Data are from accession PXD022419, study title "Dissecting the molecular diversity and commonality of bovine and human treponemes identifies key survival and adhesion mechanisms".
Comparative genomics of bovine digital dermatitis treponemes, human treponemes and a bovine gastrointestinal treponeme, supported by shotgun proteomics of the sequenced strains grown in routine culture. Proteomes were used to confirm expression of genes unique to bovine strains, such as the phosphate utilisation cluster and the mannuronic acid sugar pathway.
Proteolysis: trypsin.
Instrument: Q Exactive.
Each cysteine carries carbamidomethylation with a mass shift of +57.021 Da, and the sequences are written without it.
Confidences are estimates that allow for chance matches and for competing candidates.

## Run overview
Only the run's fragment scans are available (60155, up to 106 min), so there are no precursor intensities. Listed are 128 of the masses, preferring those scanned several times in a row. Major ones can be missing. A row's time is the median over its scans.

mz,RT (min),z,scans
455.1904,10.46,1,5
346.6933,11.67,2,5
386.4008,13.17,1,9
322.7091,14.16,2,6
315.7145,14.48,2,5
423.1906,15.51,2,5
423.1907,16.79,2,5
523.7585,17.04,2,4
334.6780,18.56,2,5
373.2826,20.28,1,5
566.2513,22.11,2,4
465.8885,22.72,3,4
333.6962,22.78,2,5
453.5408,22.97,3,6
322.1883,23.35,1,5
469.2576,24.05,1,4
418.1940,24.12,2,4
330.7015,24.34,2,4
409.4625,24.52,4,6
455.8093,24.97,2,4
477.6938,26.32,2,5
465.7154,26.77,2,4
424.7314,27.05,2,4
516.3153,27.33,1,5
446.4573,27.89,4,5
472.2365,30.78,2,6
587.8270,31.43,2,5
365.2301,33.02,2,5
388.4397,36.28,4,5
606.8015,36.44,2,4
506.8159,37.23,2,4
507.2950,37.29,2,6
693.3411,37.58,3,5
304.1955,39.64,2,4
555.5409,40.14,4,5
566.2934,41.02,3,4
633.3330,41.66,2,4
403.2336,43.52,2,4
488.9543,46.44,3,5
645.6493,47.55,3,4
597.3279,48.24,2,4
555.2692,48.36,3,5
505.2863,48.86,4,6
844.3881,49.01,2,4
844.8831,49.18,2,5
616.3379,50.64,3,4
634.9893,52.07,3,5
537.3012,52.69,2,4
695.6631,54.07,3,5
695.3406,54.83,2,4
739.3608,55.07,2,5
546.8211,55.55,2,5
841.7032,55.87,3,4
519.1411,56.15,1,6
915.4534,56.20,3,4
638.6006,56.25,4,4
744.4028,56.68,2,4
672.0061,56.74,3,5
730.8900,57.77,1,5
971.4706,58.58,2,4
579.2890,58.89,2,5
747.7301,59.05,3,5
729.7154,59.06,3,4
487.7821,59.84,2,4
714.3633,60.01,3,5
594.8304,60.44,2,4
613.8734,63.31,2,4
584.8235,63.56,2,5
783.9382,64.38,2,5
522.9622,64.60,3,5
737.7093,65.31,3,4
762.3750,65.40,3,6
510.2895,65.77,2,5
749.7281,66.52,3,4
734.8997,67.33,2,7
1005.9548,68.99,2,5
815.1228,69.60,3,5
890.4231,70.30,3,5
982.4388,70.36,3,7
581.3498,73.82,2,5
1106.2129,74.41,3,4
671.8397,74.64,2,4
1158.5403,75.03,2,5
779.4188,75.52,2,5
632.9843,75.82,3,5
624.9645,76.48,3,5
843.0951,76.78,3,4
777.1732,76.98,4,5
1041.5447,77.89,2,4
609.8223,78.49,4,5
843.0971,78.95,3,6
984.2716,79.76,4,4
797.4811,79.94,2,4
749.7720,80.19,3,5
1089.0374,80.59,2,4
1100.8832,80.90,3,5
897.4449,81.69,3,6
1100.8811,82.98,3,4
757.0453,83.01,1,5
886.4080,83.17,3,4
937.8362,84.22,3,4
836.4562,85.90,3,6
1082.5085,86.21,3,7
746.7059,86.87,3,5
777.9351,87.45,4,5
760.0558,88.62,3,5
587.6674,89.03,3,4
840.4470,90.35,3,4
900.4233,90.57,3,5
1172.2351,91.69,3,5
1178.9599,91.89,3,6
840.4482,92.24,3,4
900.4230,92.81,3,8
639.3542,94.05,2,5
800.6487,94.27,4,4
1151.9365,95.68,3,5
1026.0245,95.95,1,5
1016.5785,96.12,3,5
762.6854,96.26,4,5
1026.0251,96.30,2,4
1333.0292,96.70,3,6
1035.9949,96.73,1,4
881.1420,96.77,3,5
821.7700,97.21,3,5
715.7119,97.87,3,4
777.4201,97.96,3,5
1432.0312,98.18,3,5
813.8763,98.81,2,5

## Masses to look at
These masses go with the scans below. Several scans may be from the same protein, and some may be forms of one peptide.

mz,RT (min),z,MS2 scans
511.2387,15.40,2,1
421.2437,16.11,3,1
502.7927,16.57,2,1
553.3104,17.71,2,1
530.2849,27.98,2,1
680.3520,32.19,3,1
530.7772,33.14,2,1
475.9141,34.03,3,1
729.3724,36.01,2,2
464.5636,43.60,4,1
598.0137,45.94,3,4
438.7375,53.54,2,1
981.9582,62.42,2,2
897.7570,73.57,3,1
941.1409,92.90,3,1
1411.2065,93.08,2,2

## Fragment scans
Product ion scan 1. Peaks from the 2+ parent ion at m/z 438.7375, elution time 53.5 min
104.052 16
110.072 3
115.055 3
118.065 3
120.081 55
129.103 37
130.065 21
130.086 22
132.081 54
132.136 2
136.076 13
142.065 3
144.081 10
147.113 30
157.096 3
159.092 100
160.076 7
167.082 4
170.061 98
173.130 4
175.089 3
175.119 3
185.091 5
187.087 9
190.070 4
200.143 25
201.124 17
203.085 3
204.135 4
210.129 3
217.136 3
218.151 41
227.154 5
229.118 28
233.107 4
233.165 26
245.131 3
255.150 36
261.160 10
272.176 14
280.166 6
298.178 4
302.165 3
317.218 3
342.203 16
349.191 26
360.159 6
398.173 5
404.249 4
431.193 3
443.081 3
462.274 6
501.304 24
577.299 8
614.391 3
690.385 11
Peptide call: WLDIMAK
Confidence: very high
Runners-up: -
Protein: Methyltransferase domain-containing protein (FUT82_05555, A0A0B7GXA0, Treponema phagedenis)
What each peak is:
mz,ion
104.05,imm M
129.10,y1-H2O
130.09,y1-NH3
147.11,y1
159.09,imm W
201.12,y2-NH3
218.15,y2
272.18,a2
342.20,internal LDI
349.19,y3
360.16,internal DIM
431.19,internal DIMA
462.27,y4
577.30,y5
690.39,y6
Probably mixed in: IFLPSLGK, charge 2, m/z 437.77; its peaks: y2 204.14, b2 261.16, y3 317.22, y4 404.25, y5 501.30, y6 614.39

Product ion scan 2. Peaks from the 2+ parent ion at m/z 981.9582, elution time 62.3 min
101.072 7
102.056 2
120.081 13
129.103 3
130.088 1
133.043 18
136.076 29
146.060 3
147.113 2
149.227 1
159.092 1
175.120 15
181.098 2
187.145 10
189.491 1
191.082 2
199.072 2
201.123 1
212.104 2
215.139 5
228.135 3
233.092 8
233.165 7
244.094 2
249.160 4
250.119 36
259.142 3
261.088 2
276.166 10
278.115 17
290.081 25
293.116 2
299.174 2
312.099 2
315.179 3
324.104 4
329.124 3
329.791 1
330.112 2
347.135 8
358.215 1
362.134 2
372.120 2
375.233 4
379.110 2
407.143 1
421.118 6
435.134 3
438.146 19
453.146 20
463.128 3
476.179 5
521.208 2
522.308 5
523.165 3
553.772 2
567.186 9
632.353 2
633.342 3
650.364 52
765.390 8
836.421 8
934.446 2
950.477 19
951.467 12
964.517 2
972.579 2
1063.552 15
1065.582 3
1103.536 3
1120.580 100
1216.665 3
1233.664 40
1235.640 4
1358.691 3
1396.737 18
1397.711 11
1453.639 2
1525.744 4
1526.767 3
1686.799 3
Peptide call: NYCEYLGLNADQFVTR
Confidence: very high
Runners-up: -
Protein: Helix-turn-helix domain-containing protein (FUT82_16235, A0A0B7H1F1, Treponema phagedenis)
What each peak is:
mz,ion
101.07,imm Q
102.06,imm E
120.08,imm F
133.04,imm C(cam)
136.08,imm Y
175.12,y1
201.12,internal VT
228.14,internal LN
244.09,internal DQ
250.12,a2
259.14,y2-NH3
261.09,b2-NH3
276.17,y2
278.12,b2
290.08,internal CE
293.12,internal EY
299.17,internal LNA
324.10,internal YC
358.22,y3-NH3
375.23,y3
421.12,b3-NH3
435.13,internal YCE-H2O
438.15,b3
453.15,internal YCE
522.31,y4
567.19,b4
632.35,y5-H2O
633.34,y5-NH3
650.36,y5
765.39,y6
836.42,y7
950.48,y8
1063.55,y9
1103.54,y10-NH3
1120.58,y10
1233.66,y11
1396.74,y12
1525.74,y13

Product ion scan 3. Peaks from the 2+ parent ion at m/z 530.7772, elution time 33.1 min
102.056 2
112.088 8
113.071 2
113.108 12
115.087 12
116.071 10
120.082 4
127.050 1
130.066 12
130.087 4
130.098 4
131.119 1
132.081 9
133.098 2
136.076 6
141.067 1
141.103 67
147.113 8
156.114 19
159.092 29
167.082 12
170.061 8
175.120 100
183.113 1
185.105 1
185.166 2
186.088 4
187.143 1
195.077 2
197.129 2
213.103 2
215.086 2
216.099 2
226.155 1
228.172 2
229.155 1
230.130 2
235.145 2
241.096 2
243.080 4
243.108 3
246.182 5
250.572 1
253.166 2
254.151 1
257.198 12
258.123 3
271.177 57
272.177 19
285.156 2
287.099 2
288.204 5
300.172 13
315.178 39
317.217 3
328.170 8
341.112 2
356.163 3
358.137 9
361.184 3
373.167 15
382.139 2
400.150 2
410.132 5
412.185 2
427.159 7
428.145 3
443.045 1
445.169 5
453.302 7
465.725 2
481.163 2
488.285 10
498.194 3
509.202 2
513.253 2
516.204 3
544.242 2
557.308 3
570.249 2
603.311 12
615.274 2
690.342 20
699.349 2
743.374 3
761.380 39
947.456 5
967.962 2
Peptide call: IWASN[+0.9840]GNAVK
Confidence: very high
Runners-up: -
Protein: Helix-turn-helix domain-containing protein (FUT82_16235, A0A0B7H1F1, Treponema phagedenis)
What each peak is:
mz,ion
130.09,y1-NH3
147.11,y1
159.09,imm W
228.17,y2-H2O
229.16,y2-NH3
243.11,internal GNA
246.18,y2
272.18,a2
285.16,internal NAV
287.10,internal N[+0.9840]GN
300.17,b2
317.22,y3
358.14,internal N[+0.9840]GNA
465.73,y9-NH3(2+)
488.29,y5
603.31,y6
690.34,y7
743.37,y8-H2O
761.38,y8
947.46,y9

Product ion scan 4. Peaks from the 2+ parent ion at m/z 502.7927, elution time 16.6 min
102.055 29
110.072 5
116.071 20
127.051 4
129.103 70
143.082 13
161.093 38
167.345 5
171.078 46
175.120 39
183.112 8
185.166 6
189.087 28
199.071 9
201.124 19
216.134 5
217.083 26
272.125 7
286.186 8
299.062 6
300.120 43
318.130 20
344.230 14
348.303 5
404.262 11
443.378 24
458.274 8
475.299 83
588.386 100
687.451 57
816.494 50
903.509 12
Peptide call: TSEVIATKR
Confidence: very high
Runners-up: -
Protein: Helix-turn-helix domain-containing protein (FUT82_16235, A0A0B7H1F1, Treponema phagedenis)
What each peak is:
mz,ion
102.06,imm E
161.09,a2
171.08,b2-H2O
175.12,y1
189.09,b2
199.07,internal SE-H2O
217.08,internal SE
286.19,y2-NH3
300.12,b3-H2O
318.13,b3
344.23,y6(2+)
404.26,y3
458.27,y4-NH3
475.30,y4
588.39,y5
687.45,y6
816.49,y7

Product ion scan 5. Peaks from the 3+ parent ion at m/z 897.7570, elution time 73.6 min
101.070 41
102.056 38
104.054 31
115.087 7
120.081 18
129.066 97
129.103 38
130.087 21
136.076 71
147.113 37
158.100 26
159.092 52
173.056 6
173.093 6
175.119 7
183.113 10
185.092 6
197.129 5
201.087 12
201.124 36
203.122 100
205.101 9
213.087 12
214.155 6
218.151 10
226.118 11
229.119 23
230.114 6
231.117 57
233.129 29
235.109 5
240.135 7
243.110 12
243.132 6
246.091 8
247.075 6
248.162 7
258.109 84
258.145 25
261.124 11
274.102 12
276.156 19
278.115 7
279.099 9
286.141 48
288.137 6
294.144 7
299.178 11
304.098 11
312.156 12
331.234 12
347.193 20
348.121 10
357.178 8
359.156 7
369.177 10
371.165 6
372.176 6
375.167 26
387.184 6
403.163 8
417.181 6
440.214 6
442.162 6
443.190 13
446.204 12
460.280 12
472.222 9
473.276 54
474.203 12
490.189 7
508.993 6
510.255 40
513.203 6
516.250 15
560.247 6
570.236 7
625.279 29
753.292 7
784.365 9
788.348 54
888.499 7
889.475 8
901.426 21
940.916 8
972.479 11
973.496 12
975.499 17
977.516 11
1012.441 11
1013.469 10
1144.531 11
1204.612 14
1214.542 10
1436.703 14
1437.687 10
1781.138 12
Peptide call: MVIDGLWTADPYNANQIYDYAEK via the M+1 peak
Confidence: high
Runners-up: -
Protein: Isoamylase (FUT82_11675, A0A0B7GW60, Treponema phagedenis)
What each peak is:
mz,ion
101.07,imm Q
102.06,imm E
104.05,imm M
129.10,y1-H2O
130.09,y1-NH3
136.08,imm Y
147.11,y1
159.09,imm W
203.12,a2
231.12,b2
258.15,y2-H2O
276.16,y2
286.14,internal IDG
347.19,y3
375.17,internal PYN
442.16,internal YDY
446.20,internal PYNA
472.22,internal DGLW
474.20,internal WTAD
510.26,y4
513.20,internal YDYA
516.25,b5
560.25,internal PYNAN
625.28,y5
788.35,y6
901.43,y7

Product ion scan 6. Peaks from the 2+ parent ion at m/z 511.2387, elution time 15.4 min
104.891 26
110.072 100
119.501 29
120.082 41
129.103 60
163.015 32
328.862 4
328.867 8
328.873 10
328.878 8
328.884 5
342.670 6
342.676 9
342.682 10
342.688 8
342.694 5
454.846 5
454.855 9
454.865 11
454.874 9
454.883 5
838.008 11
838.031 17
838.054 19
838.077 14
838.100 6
Peptide call: no reliable match

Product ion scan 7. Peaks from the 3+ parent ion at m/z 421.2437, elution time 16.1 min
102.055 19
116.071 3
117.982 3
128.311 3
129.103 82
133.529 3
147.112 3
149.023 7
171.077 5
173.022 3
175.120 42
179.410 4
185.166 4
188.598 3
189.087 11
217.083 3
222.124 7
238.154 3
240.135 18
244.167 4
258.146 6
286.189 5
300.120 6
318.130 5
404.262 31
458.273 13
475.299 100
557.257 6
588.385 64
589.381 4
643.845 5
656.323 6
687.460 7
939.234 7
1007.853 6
Compared with scan 4, this peptide measures about 257.14 Da heavier. Recurring here: that scan's y1, y3, y4, y5 and y6.
Peptide call: EKTSEVIATKR
Confidence: very high
Runners-up: -
Protein: Helix-turn-helix domain-containing protein (FUT82_16235, A0A0B7H1F1, Treponema phagedenis)
What each peak is:
mz,ion
102.06,a1
171.08,internal TS-H2O
175.12,y1
189.09,internal TS
217.08,internal SE
238.15,y4(2+)
240.14,b2-H2O
258.15,b2
286.19,y2-NH3
300.12,internal TSE-H2O
318.13,internal TSE
404.26,y3
458.27,y4-NH3
475.30,y4
557.26,b5-H2O
588.39,y5
656.32,b6-H2O
687.46,y6

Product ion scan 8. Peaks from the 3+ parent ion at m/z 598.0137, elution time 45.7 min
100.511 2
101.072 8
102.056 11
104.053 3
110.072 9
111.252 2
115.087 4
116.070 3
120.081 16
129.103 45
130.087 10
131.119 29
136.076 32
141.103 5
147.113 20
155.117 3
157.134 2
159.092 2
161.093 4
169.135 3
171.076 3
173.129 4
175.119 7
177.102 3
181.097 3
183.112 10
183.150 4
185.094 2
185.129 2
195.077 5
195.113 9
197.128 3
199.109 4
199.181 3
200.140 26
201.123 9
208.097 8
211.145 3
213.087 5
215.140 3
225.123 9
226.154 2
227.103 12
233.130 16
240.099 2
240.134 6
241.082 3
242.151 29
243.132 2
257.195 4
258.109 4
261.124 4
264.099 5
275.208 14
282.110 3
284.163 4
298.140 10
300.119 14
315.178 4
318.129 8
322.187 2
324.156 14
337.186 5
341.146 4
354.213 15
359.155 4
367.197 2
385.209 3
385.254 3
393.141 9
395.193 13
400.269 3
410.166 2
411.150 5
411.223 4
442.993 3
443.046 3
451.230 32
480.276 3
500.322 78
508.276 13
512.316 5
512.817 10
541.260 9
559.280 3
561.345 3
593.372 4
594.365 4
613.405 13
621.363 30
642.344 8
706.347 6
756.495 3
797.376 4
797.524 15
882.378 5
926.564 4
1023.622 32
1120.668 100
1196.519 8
Peptide call: IQETSLPPEALLPQKK
Confidence: very high
Runners-up: -
Protein: Helix-turn-helix domain-containing protein (FUT82_16235, A0A0B7H1F1, Treponema phagedenis)
What each peak is:
mz,ion
101.07,imm Q
102.06,imm E
129.10,y1-H2O
130.09,y1-NH3
147.11,y1
225.12,b2-NH3
242.15,b2
275.21,y2
298.14,internal PEA
300.12,internal ETS-H2O
318.13,internal ETS
324.16,internal PPE
341.15,internal QET-H2O
354.21,internal PQK
359.16,internal QET
385.25,y3-H2O
395.19,internal PPEA
411.22,internal PEAL
500.32,y4
508.28,internal PPEAL
512.32,y9(2+)
541.26,b5-H2O
559.28,b5
613.41,y5
621.36,internal PPEALL
797.52,y7
926.56,y8
1023.62,y9
1120.67,y10

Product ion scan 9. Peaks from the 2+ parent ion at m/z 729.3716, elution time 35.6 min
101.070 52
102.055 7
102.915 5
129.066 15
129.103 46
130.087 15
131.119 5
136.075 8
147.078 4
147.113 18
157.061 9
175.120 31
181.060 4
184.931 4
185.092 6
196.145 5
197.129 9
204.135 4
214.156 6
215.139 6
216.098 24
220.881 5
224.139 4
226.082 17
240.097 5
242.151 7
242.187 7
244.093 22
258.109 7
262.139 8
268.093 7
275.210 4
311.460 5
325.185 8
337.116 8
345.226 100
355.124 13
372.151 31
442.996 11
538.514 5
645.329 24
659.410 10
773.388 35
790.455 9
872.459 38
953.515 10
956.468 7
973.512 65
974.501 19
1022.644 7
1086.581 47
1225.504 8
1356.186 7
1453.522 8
Peptide call: NEQLTVQANN[+0.9840]GIR
Confidence: very high
Runners-up: -
Protein: Helix-turn-helix domain-containing protein (FUT82_16235, A0A0B7H1F1, Treponema phagedenis)
What each peak is:
mz,ion
101.07,imm Q
102.06,imm E
175.12,y1
197.13,internal LT-H2O
214.16,internal QL-CO
215.14,internal LT
216.10,a2
226.08,b2-H2O
240.10,internal EQ-H2O
242.15,internal QL
244.09,b2
258.11,internal EQ
345.23,y3
355.12,b3-NH3
372.15,b3
645.33,y6
773.39,y7
872.46,y8
956.47,y9-NH3
973.51,y9
1086.58,y10

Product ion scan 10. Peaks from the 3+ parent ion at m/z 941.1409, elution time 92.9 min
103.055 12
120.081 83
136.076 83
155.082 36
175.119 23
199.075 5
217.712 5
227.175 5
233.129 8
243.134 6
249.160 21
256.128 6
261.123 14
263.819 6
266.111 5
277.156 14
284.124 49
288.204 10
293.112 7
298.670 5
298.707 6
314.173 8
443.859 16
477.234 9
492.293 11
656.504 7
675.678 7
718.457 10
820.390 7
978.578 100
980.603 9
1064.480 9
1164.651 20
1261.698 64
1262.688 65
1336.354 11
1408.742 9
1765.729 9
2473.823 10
Peptide call: YLEALETDEYSVFPGEPYILGFLR
Confidence: high
Runners-up: -
Protein: Helix-turn-helix domain-containing protein (FUT82_16235, A0A0B7H1F1, Treponema phagedenis)
What each peak is:
mz,ion
120.08,imm F
136.08,imm Y
155.08,internal PG
175.12,y1
227.18,internal IL
233.13,internal PY-CO
243.13,internal LE
249.16,a2
261.12,internal PY
266.11,internal PGE-H2O
277.16,b2
284.12,internal PGE
288.20,y2
293.11,internal EY
314.17,internal LEA
477.23,b4
492.29,y4
718.46,y6
978.58,y8
1064.48,b9
1164.65,y10
1261.70,y11

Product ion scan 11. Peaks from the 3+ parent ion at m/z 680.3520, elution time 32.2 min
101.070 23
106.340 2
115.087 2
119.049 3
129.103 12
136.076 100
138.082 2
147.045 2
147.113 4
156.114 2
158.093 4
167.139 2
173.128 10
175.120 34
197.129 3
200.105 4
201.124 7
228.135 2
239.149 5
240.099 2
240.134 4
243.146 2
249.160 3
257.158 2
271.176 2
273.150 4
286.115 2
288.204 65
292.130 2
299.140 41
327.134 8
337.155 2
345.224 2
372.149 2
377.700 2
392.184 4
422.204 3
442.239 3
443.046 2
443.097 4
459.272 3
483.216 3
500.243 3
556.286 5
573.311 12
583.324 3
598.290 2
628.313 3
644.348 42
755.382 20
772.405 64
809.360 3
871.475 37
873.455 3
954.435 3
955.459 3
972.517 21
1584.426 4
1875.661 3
Peptide call: YYQKNEQLTVQANNGIR
Confidence: very high
Runners-up: -
Protein: Helix-turn-helix domain-containing protein (FUT82_16235, A0A0B7H1F1, Treponema phagedenis)
What each peak is:
mz,ion
101.07,imm Q
136.08,imm Y
158.09,y1-NH3
173.13,internal TV-CO
175.12,y1
200.11,internal QA
201.12,internal TV
228.14,internal VQ
243.15,internal KN
271.18,y2-NH3
286.12,internal NNG
288.20,y2
292.13,internal YQ
299.14,a2
327.13,b2
345.22,y3
372.15,internal NEQ
442.24,y4-NH3
459.27,y4
500.24,internal QKNE
556.29,y5-NH3
573.31,y5
644.35,y6
755.38,y7-NH3
772.41,y7
871.48,y8
954.44,b7
972.52,y9

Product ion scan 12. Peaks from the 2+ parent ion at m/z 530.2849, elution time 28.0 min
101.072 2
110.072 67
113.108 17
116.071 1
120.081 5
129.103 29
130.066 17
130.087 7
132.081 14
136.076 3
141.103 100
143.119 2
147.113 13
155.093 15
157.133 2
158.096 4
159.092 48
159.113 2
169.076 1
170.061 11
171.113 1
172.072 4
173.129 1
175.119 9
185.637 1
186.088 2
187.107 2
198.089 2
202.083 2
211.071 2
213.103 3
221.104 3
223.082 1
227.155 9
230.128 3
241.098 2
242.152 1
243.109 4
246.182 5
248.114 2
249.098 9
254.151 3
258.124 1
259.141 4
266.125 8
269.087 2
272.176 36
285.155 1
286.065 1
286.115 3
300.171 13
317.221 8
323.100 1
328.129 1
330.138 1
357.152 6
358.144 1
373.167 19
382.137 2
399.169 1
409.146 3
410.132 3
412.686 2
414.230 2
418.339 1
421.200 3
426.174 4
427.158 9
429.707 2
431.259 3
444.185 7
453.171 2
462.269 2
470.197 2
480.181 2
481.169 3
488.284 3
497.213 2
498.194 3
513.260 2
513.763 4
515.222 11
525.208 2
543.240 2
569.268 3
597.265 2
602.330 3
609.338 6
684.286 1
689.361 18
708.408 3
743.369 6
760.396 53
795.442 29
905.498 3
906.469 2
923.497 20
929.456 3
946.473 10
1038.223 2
Against scan 3, this peptide measures about 0.98 Da lighter. The peaks in common include scan 3's b2, y1, y2, y3 and y5. Shifted by that mass: scan 3's y6 to 602.33, y7 to 689.36, y8 to 760.40, y9 to 946.47.
Peptide call: IWASNGNAVK
Confidence: very high
Runners-up: -
Protein: Helix-turn-helix domain-containing protein (FUT82_16235, A0A0B7H1F1, Treponema phagedenis)
What each peak is:
mz,ion
129.10,y1-H2O
130.09,y1-NH3
147.11,y1
159.09,imm W
243.11,internal GNA
246.18,y2
272.18,a2
285.16,internal NAV
286.12,internal NGN
300.17,b2
317.22,y3
357.15,internal NGNA
414.23,y4-NH3
431.26,y4
488.28,y5
602.33,y6
689.36,y7
743.37,y8-NH3
760.40,y8
929.46,y9-NH3
946.47,y9

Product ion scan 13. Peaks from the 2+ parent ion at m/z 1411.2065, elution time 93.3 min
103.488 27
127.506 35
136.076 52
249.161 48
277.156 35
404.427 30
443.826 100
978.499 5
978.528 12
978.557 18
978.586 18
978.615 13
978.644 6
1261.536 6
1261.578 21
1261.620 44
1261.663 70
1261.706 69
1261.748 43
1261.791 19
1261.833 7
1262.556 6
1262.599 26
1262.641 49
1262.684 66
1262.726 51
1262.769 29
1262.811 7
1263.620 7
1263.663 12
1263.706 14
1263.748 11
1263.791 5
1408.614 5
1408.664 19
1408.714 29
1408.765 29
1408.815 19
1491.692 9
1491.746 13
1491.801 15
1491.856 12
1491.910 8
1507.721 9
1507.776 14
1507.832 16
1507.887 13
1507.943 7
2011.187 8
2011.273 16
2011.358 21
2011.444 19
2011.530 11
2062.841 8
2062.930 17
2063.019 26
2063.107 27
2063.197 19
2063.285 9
The same neutral mass as scan 10, at another charge and at about the same time. Recurring here: scan 10's b2, y8 and y11.
Peptide call: YLEALETDEYSVFPGEPYILGFLR
Confidence: low
Runners-up: -
Protein: Helix-turn-helix domain-containing protein (FUT82_16235, A0A0B7H1F1, Treponema phagedenis), if the peptide is right
What each peak is:
mz,ion
136.08,imm Y
249.16,a2
277.16,b2
978.59,y8
1261.71,y11
1408.77,y12
1507.83,y13

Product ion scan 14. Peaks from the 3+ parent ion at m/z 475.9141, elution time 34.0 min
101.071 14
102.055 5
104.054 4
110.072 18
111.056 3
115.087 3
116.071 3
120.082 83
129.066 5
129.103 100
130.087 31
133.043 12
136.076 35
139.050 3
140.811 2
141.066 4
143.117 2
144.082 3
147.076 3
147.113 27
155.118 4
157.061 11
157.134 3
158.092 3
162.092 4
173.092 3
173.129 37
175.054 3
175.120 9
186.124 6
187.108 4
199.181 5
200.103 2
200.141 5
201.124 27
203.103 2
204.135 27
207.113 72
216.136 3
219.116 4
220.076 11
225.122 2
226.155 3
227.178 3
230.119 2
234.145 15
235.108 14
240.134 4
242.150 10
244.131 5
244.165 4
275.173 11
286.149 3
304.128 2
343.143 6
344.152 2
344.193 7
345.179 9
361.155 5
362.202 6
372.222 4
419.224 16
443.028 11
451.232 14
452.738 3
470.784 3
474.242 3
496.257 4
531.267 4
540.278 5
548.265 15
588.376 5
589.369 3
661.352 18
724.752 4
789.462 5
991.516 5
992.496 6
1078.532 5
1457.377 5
Peptide call: ISFSSDKLEGSAGK
Confidence: very high
Runners-up: -
Protein: Lipopolysaccharide transporter LptA (FUT82_04310, A0A0B7GYH7, Treponema phagedenis)
What each peak is:
mz,ion
101.07,internal AG-CO
102.06,imm E
120.08,imm F
129.07,internal AG
129.10,y1-H2O
130.09,y1-NH3
147.11,y1
173.09,y4-NH3(2+)
173.13,a2
186.12,y2-H2O
187.11,y2-NH3
201.12,b2
204.14,y2
207.11,internal SF-CO
216.14,internal DK-CO
235.11,internal SF
244.13,internal DK
275.17,y3
344.19,y4-H2O
345.18,y4-NH3
362.20,y4
419.22,y5
452.74,y9(2+)
496.26,y10(2+)
531.27,y11-NH3(2+)
548.27,y6
661.35,y7
991.52,y10
1078.53,y11

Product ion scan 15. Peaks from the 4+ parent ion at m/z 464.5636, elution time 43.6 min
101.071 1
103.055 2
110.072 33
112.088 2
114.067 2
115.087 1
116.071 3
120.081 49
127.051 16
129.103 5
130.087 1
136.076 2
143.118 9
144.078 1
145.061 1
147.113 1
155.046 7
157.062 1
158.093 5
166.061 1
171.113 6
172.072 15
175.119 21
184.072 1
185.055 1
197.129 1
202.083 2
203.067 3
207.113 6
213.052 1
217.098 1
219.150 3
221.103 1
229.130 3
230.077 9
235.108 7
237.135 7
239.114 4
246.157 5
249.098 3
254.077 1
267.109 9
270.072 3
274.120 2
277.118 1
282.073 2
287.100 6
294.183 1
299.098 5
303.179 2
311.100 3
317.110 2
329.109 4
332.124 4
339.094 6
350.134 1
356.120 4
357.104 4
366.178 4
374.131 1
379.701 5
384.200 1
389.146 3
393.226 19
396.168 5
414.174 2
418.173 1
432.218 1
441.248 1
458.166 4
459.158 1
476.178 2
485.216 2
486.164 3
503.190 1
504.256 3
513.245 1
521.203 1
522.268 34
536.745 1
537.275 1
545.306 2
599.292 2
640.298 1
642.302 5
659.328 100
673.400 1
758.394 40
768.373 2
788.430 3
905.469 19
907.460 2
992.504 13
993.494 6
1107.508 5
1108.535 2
Peptide call: no confident match

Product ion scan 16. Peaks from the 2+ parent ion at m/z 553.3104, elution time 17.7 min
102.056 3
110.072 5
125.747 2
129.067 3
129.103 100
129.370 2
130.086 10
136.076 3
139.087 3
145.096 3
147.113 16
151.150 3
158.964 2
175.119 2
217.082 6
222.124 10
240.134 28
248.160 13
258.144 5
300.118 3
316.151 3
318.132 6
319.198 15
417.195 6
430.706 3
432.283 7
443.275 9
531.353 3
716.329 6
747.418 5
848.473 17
Relative to scan 7, this peptide measures about 156.10 Da lighter. The peaks in common include that scan's b2. Moved by the same mass: scan 7's y3 to 248.16 (y2 here), y4 to 319.20 (y3 here), y5 to 432.28 (y4 here), y6 to 531.35 (y5 here).
Peptide call: EKTSEVIATK
Confidence: very high
Runners-up: -
Protein: Helix-turn-helix domain-containing protein (FUT82_16235, A0A0B7H1F1, Treponema phagedenis)
What each peak is:
mz,ion
102.06,a1
129.10,y1-H2O
130.09,y1-NH3
147.11,y1
217.08,internal SE
240.13,b2-H2O
248.16,y2
258.14,b2
300.12,internal TSE-H2O
316.15,internal SEV
318.13,internal TSE
319.20,y3
417.20,internal TSEV
432.28,y4
531.35,y5
747.42,y7
848.47,y8

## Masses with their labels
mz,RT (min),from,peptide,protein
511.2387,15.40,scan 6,no label,-
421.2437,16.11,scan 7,EKTSEVIATKR,Helix-turn-helix domain-containing protein (A0A0B7H1F1)
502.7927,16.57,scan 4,TSEVIATKR,Helix-turn-helix domain-containing protein (A0A0B7H1F1)
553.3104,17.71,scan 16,EKTSEVIATK,Helix-turn-helix domain-containing protein (A0A0B7H1F1)
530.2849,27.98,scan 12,IWASNGNAVK,Helix-turn-helix domain-containing protein (A0A0B7H1F1)
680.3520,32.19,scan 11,YYQKNEQLTVQANNGIR,Helix-turn-helix domain-containing protein (A0A0B7H1F1)
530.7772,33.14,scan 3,IWASN[+0.9840]GNAVK,Helix-turn-helix domain-containing protein (A0A0B7H1F1)
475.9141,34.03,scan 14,ISFSSDKLEGSAGK,Lipopolysaccharide transporter LptA (A0A0B7GYH7)
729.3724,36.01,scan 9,NEQLTVQANN[+0.9840]GIR,Helix-turn-helix domain-containing protein (A0A0B7H1F1)
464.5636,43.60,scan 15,no label,-
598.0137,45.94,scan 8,IQETSLPPEALLPQKK,Helix-turn-helix domain-containing protein (A0A0B7H1F1)
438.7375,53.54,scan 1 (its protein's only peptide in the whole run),WLDIMAK,Methyltransferase domain-containing protein (A0A0B7GXA0) (rests on one peptide)
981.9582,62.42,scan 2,NYCEYLGLNADQFVTR,Helix-turn-helix domain-containing protein (A0A0B7H1F1)
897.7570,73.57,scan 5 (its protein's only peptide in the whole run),MVIDGLWTADPYNANQIYDYAEK via the M+1 peak,Isoamylase (A0A0B7GW60) (rests on one peptide)
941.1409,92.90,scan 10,YLEALETDEYSVFPGEPYILGFLR,Helix-turn-helix domain-containing protein (A0A0B7H1F1)
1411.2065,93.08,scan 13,YLEALETDEYSVFPGEPYILGFLR (uncertain),"Helix-turn-helix domain-containing protein (A0A0B7H1F1), if the peptide is right"

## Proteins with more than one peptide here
- Scans 2, 3, 4, 7, 8, 9, 10, 11, 12 and 16: 9 peptides of Helix-turn-helix domain-containing protein (FUT82_16235, A0A0B7H1F1, Treponema phagedenis). These scans cover residues 32-71, 77-92, 134-144 and 307-333 of its 376 residues. Scan 13 may belong here too.